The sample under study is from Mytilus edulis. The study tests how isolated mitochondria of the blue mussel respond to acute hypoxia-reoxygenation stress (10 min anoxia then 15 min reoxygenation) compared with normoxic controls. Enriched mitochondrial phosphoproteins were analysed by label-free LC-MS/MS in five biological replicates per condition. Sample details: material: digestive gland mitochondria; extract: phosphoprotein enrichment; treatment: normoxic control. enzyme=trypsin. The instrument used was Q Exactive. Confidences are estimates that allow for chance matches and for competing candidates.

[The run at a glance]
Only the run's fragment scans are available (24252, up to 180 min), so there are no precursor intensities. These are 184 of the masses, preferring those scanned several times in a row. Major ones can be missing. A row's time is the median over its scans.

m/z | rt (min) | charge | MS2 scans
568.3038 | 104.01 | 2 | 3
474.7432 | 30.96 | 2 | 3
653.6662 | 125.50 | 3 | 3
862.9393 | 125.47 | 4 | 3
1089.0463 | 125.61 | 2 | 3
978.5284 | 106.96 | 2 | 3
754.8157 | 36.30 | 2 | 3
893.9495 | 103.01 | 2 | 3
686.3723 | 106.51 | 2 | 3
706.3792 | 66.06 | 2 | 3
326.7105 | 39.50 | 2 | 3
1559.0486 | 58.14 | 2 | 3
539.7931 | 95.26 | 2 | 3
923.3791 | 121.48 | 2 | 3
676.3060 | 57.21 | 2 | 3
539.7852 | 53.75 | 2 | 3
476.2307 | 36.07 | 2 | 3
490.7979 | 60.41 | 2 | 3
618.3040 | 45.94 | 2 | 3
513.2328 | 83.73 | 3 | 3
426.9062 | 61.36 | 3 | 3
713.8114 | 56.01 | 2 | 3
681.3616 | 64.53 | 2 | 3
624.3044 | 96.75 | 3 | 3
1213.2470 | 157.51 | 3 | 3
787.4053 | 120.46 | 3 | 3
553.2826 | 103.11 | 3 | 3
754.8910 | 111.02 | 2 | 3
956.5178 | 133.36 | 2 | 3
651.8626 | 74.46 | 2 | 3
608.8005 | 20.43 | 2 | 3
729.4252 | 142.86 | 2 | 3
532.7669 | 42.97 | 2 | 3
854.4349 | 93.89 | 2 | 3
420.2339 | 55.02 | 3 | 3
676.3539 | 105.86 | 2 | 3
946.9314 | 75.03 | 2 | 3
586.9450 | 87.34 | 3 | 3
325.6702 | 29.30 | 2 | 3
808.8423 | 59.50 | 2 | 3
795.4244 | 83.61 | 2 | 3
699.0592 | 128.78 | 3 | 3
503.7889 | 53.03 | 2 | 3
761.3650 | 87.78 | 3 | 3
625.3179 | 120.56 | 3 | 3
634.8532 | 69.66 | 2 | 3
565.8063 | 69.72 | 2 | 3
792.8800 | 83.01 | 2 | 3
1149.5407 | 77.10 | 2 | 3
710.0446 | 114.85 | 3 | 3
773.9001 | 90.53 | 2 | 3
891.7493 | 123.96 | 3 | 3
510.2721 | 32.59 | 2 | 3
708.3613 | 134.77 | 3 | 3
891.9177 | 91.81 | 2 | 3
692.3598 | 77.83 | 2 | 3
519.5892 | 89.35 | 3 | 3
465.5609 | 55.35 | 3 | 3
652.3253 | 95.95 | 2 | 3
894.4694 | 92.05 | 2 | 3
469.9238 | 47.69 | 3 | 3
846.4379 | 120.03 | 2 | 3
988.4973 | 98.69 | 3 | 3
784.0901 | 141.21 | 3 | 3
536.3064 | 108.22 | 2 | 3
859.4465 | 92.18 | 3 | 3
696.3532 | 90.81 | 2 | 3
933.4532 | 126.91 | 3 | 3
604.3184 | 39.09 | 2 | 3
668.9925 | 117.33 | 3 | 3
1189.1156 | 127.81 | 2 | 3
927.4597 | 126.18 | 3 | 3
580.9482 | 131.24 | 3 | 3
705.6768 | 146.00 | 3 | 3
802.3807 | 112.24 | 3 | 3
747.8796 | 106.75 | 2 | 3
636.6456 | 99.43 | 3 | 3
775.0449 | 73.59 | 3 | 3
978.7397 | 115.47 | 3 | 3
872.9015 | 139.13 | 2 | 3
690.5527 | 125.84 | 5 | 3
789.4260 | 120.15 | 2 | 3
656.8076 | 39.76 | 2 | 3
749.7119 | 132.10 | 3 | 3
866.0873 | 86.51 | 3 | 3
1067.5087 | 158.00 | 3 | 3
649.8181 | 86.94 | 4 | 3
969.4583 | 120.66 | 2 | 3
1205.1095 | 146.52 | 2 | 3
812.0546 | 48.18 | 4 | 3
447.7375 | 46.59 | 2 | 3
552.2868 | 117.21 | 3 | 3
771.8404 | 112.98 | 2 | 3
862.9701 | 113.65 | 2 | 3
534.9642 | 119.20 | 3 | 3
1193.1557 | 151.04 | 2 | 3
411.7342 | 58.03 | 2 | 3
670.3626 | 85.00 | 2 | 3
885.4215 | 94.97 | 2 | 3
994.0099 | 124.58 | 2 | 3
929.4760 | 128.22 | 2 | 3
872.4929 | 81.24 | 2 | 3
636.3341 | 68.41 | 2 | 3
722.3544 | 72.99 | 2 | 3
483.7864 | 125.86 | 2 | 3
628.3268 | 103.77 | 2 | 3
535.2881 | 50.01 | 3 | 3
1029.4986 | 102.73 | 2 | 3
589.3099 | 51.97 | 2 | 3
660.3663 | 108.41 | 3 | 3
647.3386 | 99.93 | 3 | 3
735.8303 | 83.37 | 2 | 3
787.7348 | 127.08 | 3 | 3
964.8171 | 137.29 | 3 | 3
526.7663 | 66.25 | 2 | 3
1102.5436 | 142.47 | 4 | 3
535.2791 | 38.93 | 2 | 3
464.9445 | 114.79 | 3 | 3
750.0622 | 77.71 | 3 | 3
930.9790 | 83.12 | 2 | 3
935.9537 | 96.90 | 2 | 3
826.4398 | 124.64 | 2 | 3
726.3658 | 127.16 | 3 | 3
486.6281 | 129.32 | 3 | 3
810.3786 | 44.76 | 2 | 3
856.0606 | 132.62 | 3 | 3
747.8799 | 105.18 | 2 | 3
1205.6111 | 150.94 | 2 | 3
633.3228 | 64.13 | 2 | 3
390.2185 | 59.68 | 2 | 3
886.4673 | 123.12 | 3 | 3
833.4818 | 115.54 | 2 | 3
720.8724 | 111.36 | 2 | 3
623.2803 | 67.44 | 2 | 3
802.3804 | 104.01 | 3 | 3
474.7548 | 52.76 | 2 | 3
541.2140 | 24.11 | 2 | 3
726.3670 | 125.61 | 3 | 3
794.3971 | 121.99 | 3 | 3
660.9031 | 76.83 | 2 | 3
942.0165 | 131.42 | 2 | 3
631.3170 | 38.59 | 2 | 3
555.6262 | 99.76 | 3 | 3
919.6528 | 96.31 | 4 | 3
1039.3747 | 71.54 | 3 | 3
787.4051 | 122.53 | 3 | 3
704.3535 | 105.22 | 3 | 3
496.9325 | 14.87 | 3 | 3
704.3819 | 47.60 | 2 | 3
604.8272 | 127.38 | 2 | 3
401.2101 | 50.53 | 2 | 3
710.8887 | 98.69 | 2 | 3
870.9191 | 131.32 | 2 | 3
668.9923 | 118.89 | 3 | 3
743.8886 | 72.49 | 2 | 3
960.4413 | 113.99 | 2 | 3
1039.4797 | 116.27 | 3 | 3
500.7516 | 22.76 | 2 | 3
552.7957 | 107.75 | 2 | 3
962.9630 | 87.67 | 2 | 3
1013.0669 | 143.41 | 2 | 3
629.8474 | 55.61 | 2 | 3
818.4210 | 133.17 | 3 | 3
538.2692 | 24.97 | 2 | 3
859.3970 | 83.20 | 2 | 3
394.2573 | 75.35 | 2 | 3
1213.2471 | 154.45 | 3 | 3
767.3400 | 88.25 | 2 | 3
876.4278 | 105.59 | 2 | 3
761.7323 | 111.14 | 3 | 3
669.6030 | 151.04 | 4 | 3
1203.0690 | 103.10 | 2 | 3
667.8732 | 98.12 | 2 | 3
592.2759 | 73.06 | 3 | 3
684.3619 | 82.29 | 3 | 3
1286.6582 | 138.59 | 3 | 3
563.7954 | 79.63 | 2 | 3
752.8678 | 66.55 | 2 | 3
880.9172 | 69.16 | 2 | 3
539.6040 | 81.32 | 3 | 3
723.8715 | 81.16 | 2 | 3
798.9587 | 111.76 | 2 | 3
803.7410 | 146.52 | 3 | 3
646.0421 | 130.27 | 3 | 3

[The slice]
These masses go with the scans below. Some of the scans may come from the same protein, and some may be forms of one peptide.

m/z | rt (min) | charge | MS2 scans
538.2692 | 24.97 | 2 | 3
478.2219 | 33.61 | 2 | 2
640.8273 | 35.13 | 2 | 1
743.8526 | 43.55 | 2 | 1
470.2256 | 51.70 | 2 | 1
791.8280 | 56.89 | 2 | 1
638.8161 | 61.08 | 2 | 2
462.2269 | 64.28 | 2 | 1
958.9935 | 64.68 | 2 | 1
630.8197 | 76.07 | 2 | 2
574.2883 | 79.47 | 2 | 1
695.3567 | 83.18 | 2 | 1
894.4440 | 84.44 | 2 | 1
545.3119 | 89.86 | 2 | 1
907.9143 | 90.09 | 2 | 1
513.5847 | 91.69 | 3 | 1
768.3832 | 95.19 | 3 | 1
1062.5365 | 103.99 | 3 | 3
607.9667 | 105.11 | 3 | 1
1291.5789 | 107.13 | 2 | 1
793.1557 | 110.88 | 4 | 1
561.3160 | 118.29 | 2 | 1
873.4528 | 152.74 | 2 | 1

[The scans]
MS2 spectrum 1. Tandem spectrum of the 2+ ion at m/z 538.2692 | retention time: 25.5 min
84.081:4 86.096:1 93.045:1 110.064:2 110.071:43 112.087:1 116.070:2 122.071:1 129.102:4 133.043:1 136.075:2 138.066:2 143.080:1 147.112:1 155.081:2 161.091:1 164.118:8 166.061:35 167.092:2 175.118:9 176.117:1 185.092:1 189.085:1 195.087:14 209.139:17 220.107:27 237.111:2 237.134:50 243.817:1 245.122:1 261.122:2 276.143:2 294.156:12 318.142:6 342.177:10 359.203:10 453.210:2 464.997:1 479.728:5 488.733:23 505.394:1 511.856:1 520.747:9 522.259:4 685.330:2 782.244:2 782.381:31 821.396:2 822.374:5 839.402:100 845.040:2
Likeliest peptide: VHGPYYPSR (99%)
Protein: ATPeF0F (MEDL_62104, A0A8S3V6D8)
Ion assignments:
110.071  imm H
112.087  imm R-NH3
136.075  imm Y
155.081  int. GP
167.092  int. HG-CO
175.118  y1
185.092  int. PS
195.087  int. HG
209.139  a2
237.134  b2
245.122  y2-NH3
261.122  int. PY
276.143  b3-H2O
294.156  b3
318.142  int. GPY
342.177  y3-NH3
359.203  y3
479.728  y8-H2O++
488.733  y8++
522.259  y4
685.330  y5
782.381  y6
821.396  y7-H2O
822.374  y7-NH3
839.402  y7

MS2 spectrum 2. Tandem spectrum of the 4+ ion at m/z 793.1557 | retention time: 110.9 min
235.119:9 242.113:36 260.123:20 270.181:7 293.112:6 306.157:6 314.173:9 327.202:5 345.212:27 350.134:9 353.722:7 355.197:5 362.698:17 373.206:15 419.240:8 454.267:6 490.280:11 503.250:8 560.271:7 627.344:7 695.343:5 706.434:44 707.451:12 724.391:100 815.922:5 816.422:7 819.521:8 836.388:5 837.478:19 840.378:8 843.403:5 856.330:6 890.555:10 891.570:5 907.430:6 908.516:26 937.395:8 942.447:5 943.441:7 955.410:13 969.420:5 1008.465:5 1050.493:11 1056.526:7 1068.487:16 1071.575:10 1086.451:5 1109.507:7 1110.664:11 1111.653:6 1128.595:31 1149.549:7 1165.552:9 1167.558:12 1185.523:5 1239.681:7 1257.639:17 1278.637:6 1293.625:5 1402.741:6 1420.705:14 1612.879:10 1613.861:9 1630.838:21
Likeliest peptide: TTGIVLDSGDGVSHTVPIYEGYALPHAIMR (90%)
Protein: Actin (MEDL_45787, A0A8S3TTU5)
Ion assignments:
235.119  int. PH
242.113  b3-H2O
260.123  b3
270.181  int. GIV
293.112  int. YE
306.157  y2
314.173  y5++
345.212  a4
350.134  int. YEG
355.197  b4-H2O
362.698  y6++
373.206  b4
419.240  y3
454.267  b5-H2O
490.280  y4
503.250  int. PIYE
560.271  int. PIYEG
627.344  y5
724.391  y6
815.922  y14++
816.422  y14++ iso1
837.478  y7
908.516  y8
1071.575  y9
1128.595  y10
1257.639  y11
1420.705  y12
1630.838  y14

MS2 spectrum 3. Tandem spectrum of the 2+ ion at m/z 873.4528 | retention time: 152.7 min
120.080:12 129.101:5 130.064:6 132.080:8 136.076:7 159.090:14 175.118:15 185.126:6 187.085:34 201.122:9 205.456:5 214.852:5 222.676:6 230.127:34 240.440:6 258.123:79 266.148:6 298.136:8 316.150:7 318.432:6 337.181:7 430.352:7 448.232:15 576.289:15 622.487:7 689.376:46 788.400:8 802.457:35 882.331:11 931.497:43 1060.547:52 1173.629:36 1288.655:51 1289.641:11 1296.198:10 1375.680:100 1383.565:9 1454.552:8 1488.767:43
Likeliest peptide: AWLSDLEEIIQC[Carbamidomethyl]LR (90%)
Protein: SWAP70 (MEDL_50662, A0A8S3U3N0)
Ion assignments:
159.090  imm W
175.118  y1
201.122  int. LS
230.127  a2
258.123  b2
298.136  int. LSD-H2O
316.150  int. LSD
448.232  y3
576.289  y4
689.376  y5
802.457  y6
931.497  y7
1060.547  y8
1173.629  y9
1288.655  y10
1375.680  y11
1488.767  y12

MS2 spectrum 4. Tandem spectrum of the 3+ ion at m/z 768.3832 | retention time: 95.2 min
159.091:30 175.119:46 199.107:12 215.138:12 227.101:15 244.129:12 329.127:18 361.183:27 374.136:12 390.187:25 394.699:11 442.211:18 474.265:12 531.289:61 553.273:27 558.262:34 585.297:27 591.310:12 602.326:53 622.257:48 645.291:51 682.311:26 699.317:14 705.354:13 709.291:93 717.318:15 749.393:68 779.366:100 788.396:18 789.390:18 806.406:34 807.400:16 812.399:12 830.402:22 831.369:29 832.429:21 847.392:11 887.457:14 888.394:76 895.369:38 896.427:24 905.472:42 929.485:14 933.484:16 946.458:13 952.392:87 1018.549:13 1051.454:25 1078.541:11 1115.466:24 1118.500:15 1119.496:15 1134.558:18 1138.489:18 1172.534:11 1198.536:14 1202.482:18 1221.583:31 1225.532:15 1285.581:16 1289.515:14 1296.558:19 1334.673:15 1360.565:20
Likeliest peptide: KDLYANTVLSGGSTM[Oxidation]FAGIADR (99%)
Protein: a variant or close relative of Actin (MEDL_45787, A0A8S3TTU5)
Ion assignments:
175.119  y1
227.101  b2-NH3
244.129  b2
361.183  y3
394.699  b7-H2O++
474.265  y4
531.289  y5
585.297  y6-NH3
591.310  b5
602.326  y6
705.354  b6
749.393  y7
788.396  b7-H2O
806.406  b7
832.429  y8-CH4SO
887.457  b8-H2O
896.427  y8
905.472  b8
933.484  y9-CH4SO
1018.549  b9
1134.558  y12-CH4SO
1221.583  y13-CH4SO
1285.581  y13
1334.673  y14-CH4SO

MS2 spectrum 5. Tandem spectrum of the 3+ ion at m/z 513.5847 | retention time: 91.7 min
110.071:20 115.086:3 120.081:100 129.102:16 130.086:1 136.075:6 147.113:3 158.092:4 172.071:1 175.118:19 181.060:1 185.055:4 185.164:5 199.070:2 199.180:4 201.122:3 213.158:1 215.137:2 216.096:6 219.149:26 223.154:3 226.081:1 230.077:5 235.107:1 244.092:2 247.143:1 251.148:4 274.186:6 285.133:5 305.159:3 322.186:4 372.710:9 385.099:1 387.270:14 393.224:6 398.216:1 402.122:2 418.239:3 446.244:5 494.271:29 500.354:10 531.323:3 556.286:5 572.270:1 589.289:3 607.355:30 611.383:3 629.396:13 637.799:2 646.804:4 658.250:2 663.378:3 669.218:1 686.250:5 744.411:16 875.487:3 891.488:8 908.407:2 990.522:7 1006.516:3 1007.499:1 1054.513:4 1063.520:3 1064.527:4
Likeliest peptide: FVDNGDFHITAFR (99%)
Protein: SWAP70 (MEDL_50662, A0A8S3U3N0)
Ion assignments:
110.071  imm H
120.081  imm F
158.092  y1-NH3
172.071  int. NG
175.118  y1
215.137  int. IT
219.149  a2
223.154  int. HI-CO
230.077  int. DN
247.143  b2
251.148  int. HI
285.133  int. FH
305.159  y2-NH3
322.186  y2
372.710  y6++
393.224  y3
398.216  int. FHI
402.122  int. DNGD
446.244  y7++
494.271  y4
589.289  y10++
607.355  y5
637.799  y11-H2O++
646.804  y11++
744.411  y6
891.488  y7
1006.516  y8
1063.520  y9
1064.527  y9 iso1

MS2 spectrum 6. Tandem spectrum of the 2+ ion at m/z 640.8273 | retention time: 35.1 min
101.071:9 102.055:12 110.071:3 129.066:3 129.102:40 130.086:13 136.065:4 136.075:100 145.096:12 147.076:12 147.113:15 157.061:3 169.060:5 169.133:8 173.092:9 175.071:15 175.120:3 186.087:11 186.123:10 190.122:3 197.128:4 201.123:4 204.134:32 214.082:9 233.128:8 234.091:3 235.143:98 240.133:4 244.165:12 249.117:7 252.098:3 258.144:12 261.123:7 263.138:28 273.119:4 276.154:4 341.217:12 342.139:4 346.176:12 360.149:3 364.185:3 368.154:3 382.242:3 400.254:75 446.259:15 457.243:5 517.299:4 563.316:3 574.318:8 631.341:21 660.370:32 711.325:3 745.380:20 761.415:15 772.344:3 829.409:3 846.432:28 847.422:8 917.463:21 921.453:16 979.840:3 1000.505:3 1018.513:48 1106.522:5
Likeliest peptide: YVTATNGGAGIEK (99%)
Protein: SWAP70 (MEDL_50662, A0A8S3U3N0)
Ion assignments:
101.071  int. GA-CO
102.055  imm E
129.066  int. GA
129.102  y1-H2O
130.086  y1-NH3
136.075  imm Y
145.096  int. TA-CO
147.113  y1
173.092  int. TA
186.087  int. GGA
201.123  int. VT
235.143  a2
258.144  y2-H2O
263.138  b2
273.119  int. TNG
276.154  y2
346.176  b3-H2O
364.185  b3
446.259  y4
517.299  y5
574.318  y6
631.341  y7
745.380  y8
829.409  y9-NH3
846.432  y9
917.463  y10
1000.505  y11-H2O
1018.513  y11

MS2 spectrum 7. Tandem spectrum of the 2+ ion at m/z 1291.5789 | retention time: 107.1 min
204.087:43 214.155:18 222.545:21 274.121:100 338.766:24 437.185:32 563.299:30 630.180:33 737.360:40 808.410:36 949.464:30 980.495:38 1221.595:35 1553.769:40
Likeliest peptide: LC[Carbamidomethyl]YVALDFEQEM[Oxidation]STAASSSSLEK (90%)
Protein: Actin (MEDL_45787, A0A8S3TTU5)
Ion assignments:
274.121  b2
437.185  b3
563.299  y5
737.360  y7
808.410  y8
980.495  y10

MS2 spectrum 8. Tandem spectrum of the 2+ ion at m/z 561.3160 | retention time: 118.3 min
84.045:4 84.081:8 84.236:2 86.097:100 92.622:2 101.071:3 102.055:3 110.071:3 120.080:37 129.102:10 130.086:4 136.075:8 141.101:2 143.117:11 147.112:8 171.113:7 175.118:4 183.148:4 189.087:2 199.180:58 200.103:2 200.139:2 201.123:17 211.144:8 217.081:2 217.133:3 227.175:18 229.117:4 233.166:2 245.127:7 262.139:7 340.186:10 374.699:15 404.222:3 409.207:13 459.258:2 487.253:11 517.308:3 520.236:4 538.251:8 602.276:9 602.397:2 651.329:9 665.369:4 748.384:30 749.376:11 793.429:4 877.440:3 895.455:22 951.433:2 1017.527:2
Likeliest peptide: IIFPLEFDK (99%)
Protein: SWAP70 (MEDL_50662, A0A8S3U3N0)
Ion assignments:
84.045  imm E-H2O
84.081  imm K-NH3
86.097  imm L/I
102.055  imm E
120.080  imm F
129.102  y1-H2O
130.086  y1-NH3
147.112  y1
183.148  int. PL-CO
199.180  a2
211.144  int. PL
217.133  int. FP-CO
227.175  b2
245.127  int. FP
262.139  y2
340.186  int. PLE
374.699  y6++
409.207  y3
487.253  int. FPLE
520.236  y4-H2O
538.251  y4
602.276  int. PLEFD
651.329  y5
748.384  y6
877.440  y7-H2O
895.455  y7

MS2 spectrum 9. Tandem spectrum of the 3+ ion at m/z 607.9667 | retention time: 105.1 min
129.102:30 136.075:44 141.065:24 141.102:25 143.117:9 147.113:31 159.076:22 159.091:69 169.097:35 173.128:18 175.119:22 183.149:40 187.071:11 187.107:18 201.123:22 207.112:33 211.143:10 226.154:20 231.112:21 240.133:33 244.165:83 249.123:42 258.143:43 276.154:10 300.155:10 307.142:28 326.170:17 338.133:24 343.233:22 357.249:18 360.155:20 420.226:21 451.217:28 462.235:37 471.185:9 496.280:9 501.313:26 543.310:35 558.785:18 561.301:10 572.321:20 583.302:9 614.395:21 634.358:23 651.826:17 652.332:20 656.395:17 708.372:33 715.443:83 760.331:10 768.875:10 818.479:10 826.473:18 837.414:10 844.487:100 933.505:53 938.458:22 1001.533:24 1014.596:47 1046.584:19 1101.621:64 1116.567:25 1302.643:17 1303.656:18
Likeliest peptide: ADVSFWDC[Carbamidomethyl]K[Carbamidomethyl]LGELPK (90%)
Protein: ATPeF0F (MEDL_62104, A0A8S3V6D8)
Ion assignments:
129.102  y1-H2O
147.113  y1
159.076  a2
159.091  imm W
187.071  b2
226.154  y2-H2O
244.165  y2
258.143  a3
300.155  int. LGE
357.249  y3
543.310  y5
558.785  y9++
651.826  y10++
652.332  y10++ iso1
656.395  y6
768.875  y12++
1001.533  y8
1116.567  y9
1302.643  y10
1303.656  y10 iso1

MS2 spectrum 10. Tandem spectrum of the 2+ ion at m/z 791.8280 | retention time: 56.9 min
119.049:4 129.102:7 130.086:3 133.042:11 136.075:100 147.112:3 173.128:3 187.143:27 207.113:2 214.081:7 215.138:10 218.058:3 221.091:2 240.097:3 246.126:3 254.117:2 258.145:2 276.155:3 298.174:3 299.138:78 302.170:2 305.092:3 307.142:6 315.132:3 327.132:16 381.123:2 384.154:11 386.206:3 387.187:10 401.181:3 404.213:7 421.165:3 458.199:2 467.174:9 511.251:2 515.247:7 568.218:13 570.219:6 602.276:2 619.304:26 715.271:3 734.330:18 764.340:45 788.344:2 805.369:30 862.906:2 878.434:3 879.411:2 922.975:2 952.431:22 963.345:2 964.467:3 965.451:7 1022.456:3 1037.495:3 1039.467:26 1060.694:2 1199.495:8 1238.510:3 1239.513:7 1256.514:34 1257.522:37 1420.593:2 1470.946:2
Likeliest peptide: YYGC[Carbamidomethyl]SFADSQQEK (99%)
Protein: SWAP70 (MEDL_50662, A0A8S3U3N0)
Ion assignments:
129.102  y1-H2O
130.086  y1-NH3
133.042  imm C(cam)
136.075  imm Y
147.112  y1
218.058  int. GC[Carbamidomethyl]
221.091  int. YG
258.145  y2-H2O
276.155  y2
299.138  a2
305.092  int. GC[Carbamidomethyl]S
327.132  b2
381.123  int. YGC[Carbamidomethyl]
384.154  b3
386.206  y3-H2O
387.187  y3-NH3
404.213  y3
515.247  y4-NH3
602.276  y5-NH3
619.304  y5
734.330  y6
788.344  y7-NH3
805.369  y7
952.431  y8
1039.467  y9
1199.495  y10
1238.510  y11-H2O
1256.514  y11
1257.522  y11 iso1

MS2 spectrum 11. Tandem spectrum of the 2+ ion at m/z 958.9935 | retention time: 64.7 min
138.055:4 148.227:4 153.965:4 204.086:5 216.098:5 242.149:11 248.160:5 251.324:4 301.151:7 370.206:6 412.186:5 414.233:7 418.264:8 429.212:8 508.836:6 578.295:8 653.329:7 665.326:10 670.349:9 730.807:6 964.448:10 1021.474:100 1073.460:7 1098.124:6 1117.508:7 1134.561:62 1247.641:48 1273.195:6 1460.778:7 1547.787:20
Likeliest peptide: LQQSNVLIGGNQSC[Carbamidomethyl]GITK (99%)
Protein: Ufm1-specific protease 2 (MEDL_55837, A0A8S3UD21)
Ion assignments:
216.098  int. QS
242.149  b2
248.160  y2
301.151  int. SNV
370.206  b3
414.233  int. SNVL
418.264  y4
429.212  int. QSNV
578.295  y5
653.329  b6-NH3
665.326  y6
670.349  b6
964.448  y9
1021.474  y10
1134.561  y11
1247.641  y12
1547.787  y15

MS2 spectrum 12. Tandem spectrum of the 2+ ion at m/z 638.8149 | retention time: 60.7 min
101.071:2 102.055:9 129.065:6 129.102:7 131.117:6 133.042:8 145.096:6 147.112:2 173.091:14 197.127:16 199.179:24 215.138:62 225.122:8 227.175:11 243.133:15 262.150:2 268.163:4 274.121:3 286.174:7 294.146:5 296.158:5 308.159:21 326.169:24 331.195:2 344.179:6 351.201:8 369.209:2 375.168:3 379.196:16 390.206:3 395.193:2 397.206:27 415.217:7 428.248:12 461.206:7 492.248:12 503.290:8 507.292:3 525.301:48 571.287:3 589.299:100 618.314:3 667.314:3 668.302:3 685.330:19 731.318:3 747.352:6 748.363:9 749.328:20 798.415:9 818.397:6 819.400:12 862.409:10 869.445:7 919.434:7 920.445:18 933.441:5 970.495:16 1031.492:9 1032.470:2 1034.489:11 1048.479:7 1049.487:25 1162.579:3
Likeliest peptide: EITALC[Carbamidomethyl]PPTM[Oxidation]K (99%)
Protein: a variant or close relative of Actin (MEDL_45787, A0A8S3TTU5)
Ion assignments:
102.055  a1
129.102  y1-H2O
133.042  imm C(cam)
145.096  int. TA-CO
147.112  y1
173.091  int. TA
215.138  a2
225.122  b2-H2O
243.133  b2
268.163  int. ITA-H2O
274.121  int. LC[Carbamidomethyl]
286.174  int. ITA
294.146  y2
296.158  int. PPT
326.169  b3-H2O
331.195  y3-CH4SO
344.179  b3
375.168  y6++
395.193  y3
397.206  b4-H2O
415.217  b4
428.248  y4-CH4SO
492.248  y4
525.301  y5-CH4SO
571.287  y5-H2O
589.299  y5
685.330  y6-CH4SO
731.318  y6-H2O
749.328  y6
798.415  y7-CH4SO
862.409  y7
869.445  y8-CH4SO
933.441  y8
970.495  y9-CH4SO
1034.489  y9

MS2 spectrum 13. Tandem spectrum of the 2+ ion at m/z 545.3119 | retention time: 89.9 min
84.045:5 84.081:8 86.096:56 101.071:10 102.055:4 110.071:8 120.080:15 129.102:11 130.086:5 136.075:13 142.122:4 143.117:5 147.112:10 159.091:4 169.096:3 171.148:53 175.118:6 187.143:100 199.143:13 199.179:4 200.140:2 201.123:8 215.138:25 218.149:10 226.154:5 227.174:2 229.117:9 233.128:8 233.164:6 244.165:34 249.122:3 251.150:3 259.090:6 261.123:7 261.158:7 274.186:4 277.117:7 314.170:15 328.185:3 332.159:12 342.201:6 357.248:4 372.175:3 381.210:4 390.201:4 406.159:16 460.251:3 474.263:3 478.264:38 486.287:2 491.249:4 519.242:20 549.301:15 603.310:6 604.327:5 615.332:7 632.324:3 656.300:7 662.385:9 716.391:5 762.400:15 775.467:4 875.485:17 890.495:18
Likeliest peptide: TIIFEEIPK (50%) or TLIFEEIPK (50%)
The I/L forms fit the peaks equally well.
Protein: Uncharacterized protein (MEDL_54188, A0A8S3U866)
Ion assignments, assuming the first:
84.045  imm E-H2O
84.081  imm K-NH3
86.096  imm L/I
102.055  imm E
120.080  imm F
129.102  y1-H2O
130.086  y1-NH3
147.112  y1
187.143  a2
199.179  int. II-CO
215.138  b2
226.154  y2-H2O
227.174  int. II
233.164  int. IF-CO
244.165  y2
249.122  int. FE-CO
259.090  int. EE
261.158  int. IF
277.117  int. FE
357.248  y3
372.175  int. EEI
390.201  int. IFE
406.159  int. FEE
486.287  y4
519.242  int. IFEE
604.327  b5
615.332  y5
762.400  y6
875.485  y7
Another precursor seems to contribute: VVDLLAPYAK (2+), giving b2 199.143, y2 218.149, b3 314.170, y3 381.210, y4 478.264, y5 549.301, y6 662.385, y7 775.467, y8 890.495

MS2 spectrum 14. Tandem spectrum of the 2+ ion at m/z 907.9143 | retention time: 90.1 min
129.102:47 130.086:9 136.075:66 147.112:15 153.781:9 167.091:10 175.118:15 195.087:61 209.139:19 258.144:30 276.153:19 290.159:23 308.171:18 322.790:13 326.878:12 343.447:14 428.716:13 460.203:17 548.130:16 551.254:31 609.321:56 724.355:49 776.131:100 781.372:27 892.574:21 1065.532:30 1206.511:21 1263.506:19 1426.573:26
Likeliest peptide: HGIQDFTYEN[Deamidated]GYLEK (99%)
Protein: SWAP70 (MEDL_50662, A0A8S3U3N0)
Ion assignments:
129.102  y1-H2O
130.086  y1-NH3
136.075  imm Y
147.112  y1
167.091  a2
195.087  b2
258.144  y2-H2O
276.153  y2
290.159  b3-H2O
308.171  b3
551.254  b5
609.321  y5
724.355  y6
1206.511  b10
1426.573  b12

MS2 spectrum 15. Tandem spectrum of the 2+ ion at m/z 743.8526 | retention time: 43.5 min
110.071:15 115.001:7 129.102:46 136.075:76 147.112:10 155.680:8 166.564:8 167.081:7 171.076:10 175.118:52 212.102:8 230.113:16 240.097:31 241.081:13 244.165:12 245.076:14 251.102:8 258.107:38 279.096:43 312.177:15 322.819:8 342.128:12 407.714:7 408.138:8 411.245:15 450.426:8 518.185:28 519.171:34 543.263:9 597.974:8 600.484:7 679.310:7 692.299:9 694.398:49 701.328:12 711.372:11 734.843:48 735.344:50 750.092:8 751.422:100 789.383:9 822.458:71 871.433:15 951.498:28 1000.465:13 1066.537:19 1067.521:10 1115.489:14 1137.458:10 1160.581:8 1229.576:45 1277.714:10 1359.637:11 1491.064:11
Likeliest peptide: QEYDEAGPSVVHR (99%)
Protein: a variant or close relative of Actin (MEDL_45787, A0A8S3TTU5)
Ion assignments:
110.071  imm H
136.075  imm Y
175.118  y1
230.113  a2
240.097  b2-H2O
241.081  b2-NH3
245.076  int. DE
251.102  int. YD-CO
258.107  b2
279.096  int. YD
312.177  y2
408.138  int. EYD
411.245  y3
518.185  b4-H2O
519.171  b4-NH3
694.398  y6
734.843  prec-H2O++
735.344  prec-NH3++
751.422  y7
822.458  y8
951.498  y9
1066.537  y10
1229.576  y11

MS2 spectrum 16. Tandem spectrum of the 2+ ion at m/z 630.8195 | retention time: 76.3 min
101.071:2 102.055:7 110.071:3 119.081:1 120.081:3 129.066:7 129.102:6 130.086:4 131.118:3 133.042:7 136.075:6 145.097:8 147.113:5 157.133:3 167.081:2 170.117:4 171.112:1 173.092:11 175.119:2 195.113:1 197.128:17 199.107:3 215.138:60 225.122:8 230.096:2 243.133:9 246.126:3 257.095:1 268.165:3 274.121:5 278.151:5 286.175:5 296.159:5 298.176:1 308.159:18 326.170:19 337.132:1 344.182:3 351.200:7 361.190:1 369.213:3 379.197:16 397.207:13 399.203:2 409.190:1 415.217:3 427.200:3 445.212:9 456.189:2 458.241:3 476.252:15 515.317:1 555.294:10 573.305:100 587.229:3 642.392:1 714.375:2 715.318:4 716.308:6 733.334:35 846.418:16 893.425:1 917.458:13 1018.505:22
Against scan 12, this peptide measures about 15.99 Da lighter. The peaks in common include that scan's b2, b3, b4 and y1. Shifted by that mass: that scan's y2 to 278.151, y3 to 379.197, y4 to 476.252, y5 to 573.305, y6 to 733.334.
Likeliest peptide: EITALC[Carbamidomethyl]PPTMK (99%)
Protein: a variant or close relative of Actin (MEDL_45787, A0A8S3TTU5)
Ion assignments:
102.055  a1
129.102  y1-H2O
130.086  y1-NH3
133.042  imm C(cam)
145.097  int. TA-CO
147.113  y1
171.112  int. PT-CO
173.092  int. TA
195.113  int. PP
199.107  int. PT
215.138  a2
225.122  b2-H2O
243.133  b2
246.126  int. LC[Carbamidomethyl]-CO
268.165  int. ITA-H2O
274.121  int. LC[Carbamidomethyl]
278.151  y2
286.175  int. ITA
296.159  int. PPT
326.170  b3-H2O
344.182  b3
361.190  y3-H2O
379.197  y3
397.207  b4-H2O
415.217  b4
427.200  int. PPTM
456.189  int. C[Carbamidomethyl]PPT
458.241  y4-H2O
476.252  y4
555.294  y5-H2O
573.305  y5
715.318  y6-H2O
716.308  y6-NH3
733.334  y6
846.418  y7
917.458  y8
1018.505  y9

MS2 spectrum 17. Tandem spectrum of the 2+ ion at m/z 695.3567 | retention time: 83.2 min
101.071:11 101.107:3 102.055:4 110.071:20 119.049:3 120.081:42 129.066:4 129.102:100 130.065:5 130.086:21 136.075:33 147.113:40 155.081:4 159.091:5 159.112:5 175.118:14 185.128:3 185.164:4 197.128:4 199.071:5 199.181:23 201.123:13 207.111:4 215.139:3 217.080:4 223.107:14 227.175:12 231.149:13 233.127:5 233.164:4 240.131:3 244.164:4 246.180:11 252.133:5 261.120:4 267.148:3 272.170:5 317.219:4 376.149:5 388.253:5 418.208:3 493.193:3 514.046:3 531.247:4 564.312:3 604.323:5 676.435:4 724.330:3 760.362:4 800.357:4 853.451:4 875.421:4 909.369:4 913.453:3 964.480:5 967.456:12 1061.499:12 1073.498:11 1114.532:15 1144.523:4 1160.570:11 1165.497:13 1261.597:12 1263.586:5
Likeliest peptide: KFFDTFSEAAVK (99%)
Protein: SWAP70 (MEDL_50662, A0A8S3U3N0)
Ion assignments:
101.107  a1
102.055  imm E
120.081  imm F
129.102  y1-H2O
130.086  y1-NH3
147.113  y1
246.180  y2
317.219  y3
388.253  y4
418.208  y8-NH3++
604.323  y6
967.456  y9
1073.498  b9
1114.532  y10
1144.523  b10
1261.597  y11

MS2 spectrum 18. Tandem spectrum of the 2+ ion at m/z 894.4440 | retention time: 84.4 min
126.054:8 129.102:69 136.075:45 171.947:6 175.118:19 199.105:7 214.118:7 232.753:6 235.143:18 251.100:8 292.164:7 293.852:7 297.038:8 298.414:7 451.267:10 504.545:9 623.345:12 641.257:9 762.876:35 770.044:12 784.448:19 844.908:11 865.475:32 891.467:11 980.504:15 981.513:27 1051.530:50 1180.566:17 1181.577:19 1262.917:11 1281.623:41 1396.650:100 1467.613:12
Likeliest peptide: VYKDTEADELATYIR picked at isotope +1 (99%)
Protein: SWAP70 (MEDL_50662, A0A8S3U3N0)
Ion assignments:
136.075  imm Y
175.118  y1
235.143  a2
292.164  int. YK
451.267  y3
623.345  y5
762.876  y13++
865.475  y7
980.504  y8
981.513  y8 iso1
1051.530  y9
1180.566  y10
1181.577  y10 iso1
1281.623  y11
1396.650  y12

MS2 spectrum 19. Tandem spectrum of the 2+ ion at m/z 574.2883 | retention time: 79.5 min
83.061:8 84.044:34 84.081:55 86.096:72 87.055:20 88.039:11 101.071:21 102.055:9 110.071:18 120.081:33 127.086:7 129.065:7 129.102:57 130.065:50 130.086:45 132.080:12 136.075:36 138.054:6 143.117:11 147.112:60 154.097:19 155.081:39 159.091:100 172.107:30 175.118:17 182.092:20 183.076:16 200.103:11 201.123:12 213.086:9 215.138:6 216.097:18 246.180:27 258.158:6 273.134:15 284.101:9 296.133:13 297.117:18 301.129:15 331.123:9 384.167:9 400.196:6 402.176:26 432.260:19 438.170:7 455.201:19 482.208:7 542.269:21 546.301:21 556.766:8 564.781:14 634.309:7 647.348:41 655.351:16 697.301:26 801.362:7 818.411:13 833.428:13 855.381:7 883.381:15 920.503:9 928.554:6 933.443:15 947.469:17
Likeliest peptide: QANWTNWVK picked at isotope +1 (99%)
Protein: SWAP70 (MEDL_50662, A0A8S3U3N0)
Ion assignments:
84.044  imm Q-NH3
84.081  imm K-NH3
87.055  imm N
101.071  a1
129.102  y1-H2O
130.086  y1-NH3
147.112  y1
159.091  imm W
172.107  a2
182.092  b2-H2O
183.076  b2-NH3
200.103  b2
216.097  int. TN
246.180  y2
273.134  int. NW-CO
296.133  b3-H2O
297.117  b3-NH3
301.129  int. NW
384.167  int. NWT-H2O
400.196  int. NWV
402.176  int. NWT
432.260  y3
482.208  b4-H2O
546.301  y4
564.781  prec-H2O++
647.348  y5
697.301  b6-H2O
833.428  y6
883.381  b7-H2O
947.469  y7

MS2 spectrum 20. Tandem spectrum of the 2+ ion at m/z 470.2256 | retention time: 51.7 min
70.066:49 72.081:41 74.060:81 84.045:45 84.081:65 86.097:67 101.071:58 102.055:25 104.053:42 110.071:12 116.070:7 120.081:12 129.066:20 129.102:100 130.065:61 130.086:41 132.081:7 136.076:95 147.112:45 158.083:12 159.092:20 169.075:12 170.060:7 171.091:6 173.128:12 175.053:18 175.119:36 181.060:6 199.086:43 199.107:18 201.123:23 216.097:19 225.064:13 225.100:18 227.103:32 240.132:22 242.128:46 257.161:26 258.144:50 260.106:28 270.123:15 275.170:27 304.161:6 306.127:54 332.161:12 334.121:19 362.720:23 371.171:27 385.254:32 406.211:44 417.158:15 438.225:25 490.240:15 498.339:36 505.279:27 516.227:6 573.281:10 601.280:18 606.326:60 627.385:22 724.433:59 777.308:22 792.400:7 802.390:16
Likeliest peptide: M[Oxidation]WTVMQK (99%)
Protein: ATPeF0F (MEDL_62104, A0A8S3V6D8)
Ion assignments:
72.081  imm V
74.060  imm T
84.045  imm Q-NH3
84.081  imm K-NH3
101.071  imm Q
104.053  imm M
129.102  y1-H2O
130.086  y1-NH3
147.112  y1
159.092  imm W
257.161  y2-H2O
258.144  y2-NH3
270.123  b2-CH4SO
275.170  y2
306.127  a2
332.161  int. TVM
334.121  b2
371.171  b3-CH4SO
406.211  y3
417.158  b3-H2O
438.225  prec-CH4SO++
505.279  y4
516.227  b4-H2O
601.280  b5-CH4SO
606.326  y5
792.400  y6

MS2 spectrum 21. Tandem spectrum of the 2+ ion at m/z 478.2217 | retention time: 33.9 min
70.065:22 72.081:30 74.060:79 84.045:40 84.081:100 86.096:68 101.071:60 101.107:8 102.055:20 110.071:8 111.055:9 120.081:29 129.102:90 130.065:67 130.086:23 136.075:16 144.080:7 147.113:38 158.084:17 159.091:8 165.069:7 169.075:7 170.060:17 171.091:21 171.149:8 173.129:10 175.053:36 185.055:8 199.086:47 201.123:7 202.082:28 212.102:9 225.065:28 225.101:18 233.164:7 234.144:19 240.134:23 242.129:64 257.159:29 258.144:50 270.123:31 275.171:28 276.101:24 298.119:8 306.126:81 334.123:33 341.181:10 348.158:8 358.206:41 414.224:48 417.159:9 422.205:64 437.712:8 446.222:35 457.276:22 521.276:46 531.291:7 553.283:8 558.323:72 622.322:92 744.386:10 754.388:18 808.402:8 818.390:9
Against scan 20, this peptide measures about 15.99 Da heavier. Recurring here: that scan's b2, y1 and y2. Shifted by that mass: that scan's y3 to 422.205, y4 to 521.276, y5 to 622.322, y6 to 808.402.
Likeliest peptide: M[Oxidation]WTVM[Oxidation]QK (99%)
Protein: ATPeF0F (MEDL_62104, A0A8S3V6D8)
Ion assignments:
72.081  imm V
74.060  imm T
84.045  imm Q-NH3
84.081  imm K-NH3
101.071  imm Q
101.107  imm K
129.102  y1-H2O
130.086  y1-NH3
147.113  y1
159.091  imm W
257.159  y2-H2O
258.144  y2-NH3
270.123  b2-CH4SO
275.171  y2
306.126  a2
334.123  b2
348.158  int. TVM[Oxidation]
358.206  y3-CH4SO
417.159  b3-H2O
422.205  y3
446.222  prec-CH4SO++
457.276  y4-CH4SO
521.276  y4
558.323  y5-CH4SO
622.322  y5
808.402  y6

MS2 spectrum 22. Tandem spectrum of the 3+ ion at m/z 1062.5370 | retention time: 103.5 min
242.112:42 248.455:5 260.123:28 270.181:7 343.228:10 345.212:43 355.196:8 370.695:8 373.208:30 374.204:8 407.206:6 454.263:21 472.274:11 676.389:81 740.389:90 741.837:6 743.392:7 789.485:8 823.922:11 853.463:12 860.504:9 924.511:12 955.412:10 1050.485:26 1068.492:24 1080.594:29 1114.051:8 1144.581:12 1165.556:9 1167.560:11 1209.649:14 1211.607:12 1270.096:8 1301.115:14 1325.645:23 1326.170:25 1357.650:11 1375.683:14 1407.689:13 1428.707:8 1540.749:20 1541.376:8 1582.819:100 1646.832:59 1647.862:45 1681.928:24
Against scan 2, the neutral mass is about 16.00 Da heavier. The peaks in common include that scan's b3 and b4. Shifted by that mass, divided by the ion's charge: that scan's y6 to 740.389, y6++ to 370.695, y7 to 853.463, y8 to 924.511, y10 to 1144.581.
Likeliest peptide: TTGIVLDSGDGVSHTVPIYEGYALPHAIM[Oxidation]R (90%)
Protein: Actin (MEDL_45787, A0A8S3TTU5)
Ion assignments:
242.112  b3-H2O
260.123  b3
270.181  int. GIV
345.212  a4
355.196  b4-H2O
370.695  y6++
373.208  b4
374.204  int. PIY
454.263  b5-H2O
472.274  b5
676.389  y6-CH4SO
740.389  y6
823.922  y14++
853.463  y7
860.504  y8-CH4SO
924.511  y8
1080.594  y10-CH4SO
1114.051  y20++
1144.581  y10
1301.115  y24++
1357.650  y25++
1646.832  y14

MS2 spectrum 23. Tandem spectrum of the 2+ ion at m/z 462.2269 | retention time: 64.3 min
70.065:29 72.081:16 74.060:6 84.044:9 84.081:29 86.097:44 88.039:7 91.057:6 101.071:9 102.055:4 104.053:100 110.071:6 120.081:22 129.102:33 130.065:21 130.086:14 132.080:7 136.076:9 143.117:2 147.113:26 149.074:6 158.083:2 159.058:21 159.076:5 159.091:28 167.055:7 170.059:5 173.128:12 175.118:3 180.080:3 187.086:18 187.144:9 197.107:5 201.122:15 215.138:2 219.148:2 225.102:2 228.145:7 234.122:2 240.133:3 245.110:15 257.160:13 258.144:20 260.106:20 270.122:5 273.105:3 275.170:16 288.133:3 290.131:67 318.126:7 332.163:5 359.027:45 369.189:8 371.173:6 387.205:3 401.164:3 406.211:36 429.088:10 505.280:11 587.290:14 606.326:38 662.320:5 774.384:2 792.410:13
Compared with scan 20, this peptide measures about 16.00 Da lighter. Recurring here: that scan's y1, y2, y3, y4, y5 and y6. Moved by the same mass: that scan's b2 to 318.126.
Likeliest peptide: MWTVMQK (99%)
Protein: ATPeF0F (MEDL_62104, A0A8S3V6D8)
Ion assignments:
72.081  imm V
74.060  imm T
84.044  imm Q-NH3
84.081  imm K-NH3
101.071  imm Q
104.053  imm M
129.102  y1-H2O
130.086  y1-NH3
147.113  y1
159.091  imm W
173.128  int. TV-CO
201.122  int. TV
257.160  y2-H2O
258.144  y2-NH3
260.106  int. MQ
270.122  int. WT-H2O
275.170  y2
288.133  int. WT
290.131  a2
318.126  b2
332.163  int. TVM
369.189  int. WTV-H2O
387.205  int. WTV
401.164  b3-H2O
406.211  y3
505.280  y4
606.326  y5
792.410  y6

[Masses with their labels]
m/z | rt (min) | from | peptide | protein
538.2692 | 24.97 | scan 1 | VHGPYYPSR | ATPeF0F (A0A8S3V6D8)
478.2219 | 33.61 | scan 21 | M[Oxidation]WTVM[Oxidation]QK | ATPeF0F (A0A8S3V6D8)
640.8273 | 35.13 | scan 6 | YVTATNGGAGIEK | SWAP70 (A0A8S3U3N0)
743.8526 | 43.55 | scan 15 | QEYDEAGPSVVHR | a variant or close relative of Actin (A0A8S3TTU5)
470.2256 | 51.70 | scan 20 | M[Oxidation]WTVMQK | ATPeF0F (A0A8S3V6D8)
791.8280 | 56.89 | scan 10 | YYGC[Carbamidomethyl]SFADSQQEK | SWAP70 (A0A8S3U3N0)
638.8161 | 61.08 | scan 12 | EITALC[Carbamidomethyl]PPTM[Oxidation]K | a variant or close relative of Actin (A0A8S3TTU5)
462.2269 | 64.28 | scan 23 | MWTVMQK | ATPeF0F (A0A8S3V6D8)
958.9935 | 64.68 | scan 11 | LQQSNVLIGGNQSC[Carbamidomethyl]GITK | Ufm1-specific protease 2 (A0A8S3UD21)
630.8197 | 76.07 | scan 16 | EITALC[Carbamidomethyl]PPTMK | a variant or close relative of Actin (A0A8S3TTU5)
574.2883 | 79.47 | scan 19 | QANWTNWVK picked at isotope +1 | SWAP70 (A0A8S3U3N0)
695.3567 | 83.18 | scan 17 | KFFDTFSEAAVK | SWAP70 (A0A8S3U3N0)
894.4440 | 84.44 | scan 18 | VYKDTEADELATYIR picked at isotope +1 | SWAP70 (A0A8S3U3N0)
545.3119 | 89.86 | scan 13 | TIIFEEIPK (I or L uncertain) | Uncharacterized protein (A0A8S3U866)
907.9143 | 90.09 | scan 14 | HGIQDFTYEN[Deamidated]GYLEK | SWAP70 (A0A8S3U3N0)
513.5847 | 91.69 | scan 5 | FVDNGDFHITAFR | SWAP70 (A0A8S3U3N0)
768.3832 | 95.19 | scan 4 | KDLYANTVLSGGSTM[Oxidation]FAGIADR | a variant or close relative of Actin (A0A8S3TTU5)
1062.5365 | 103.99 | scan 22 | TTGIVLDSGDGVSHTVPIYEGYALPHAIM[Oxidation]R | Actin (A0A8S3TTU5)
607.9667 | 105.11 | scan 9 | ADVSFWDC[Carbamidomethyl]K[Carbamidomethyl]LGELPK | ATPeF0F (A0A8S3V6D8)
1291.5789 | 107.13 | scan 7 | LC[Carbamidomethyl]YVALDFEQEM[Oxidation]STAASSSSLEK | Actin (A0A8S3TTU5)
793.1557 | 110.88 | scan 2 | TTGIVLDSGDGVSHTVPIYEGYALPHAIMR | Actin (A0A8S3TTU5)
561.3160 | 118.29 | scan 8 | IIFPLEFDK | SWAP70 (A0A8S3U3N0)
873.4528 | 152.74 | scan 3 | AWLSDLEEIIQC[Carbamidomethyl]LR | SWAP70 (A0A8S3U3N0)

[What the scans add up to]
- Scans 1, 9, 20, 21 and 23: 3 peptides of ATPeF0F (MEDL_62104, A0A8S3V6D8). These scans cover residues 107-115, 120-134 and 154-160 of its 199 residues.
- Scans 2, 4, 7, 12, 15, 16 and 22: 5 peptides of Actin (MEDL_45787, A0A8S3TTU5) or of its close relatives.
- Scans 3, 5, 6, 8, 10, 14, 17, 18 and 19: 9 peptides of SWAP70 (MEDL_50662, A0A8S3U3N0). These scans cover residues 232-240, 322-335, 562-576, 649-657, 671-683, 690-717, 739-751 and 842-853 of its 1497 residues.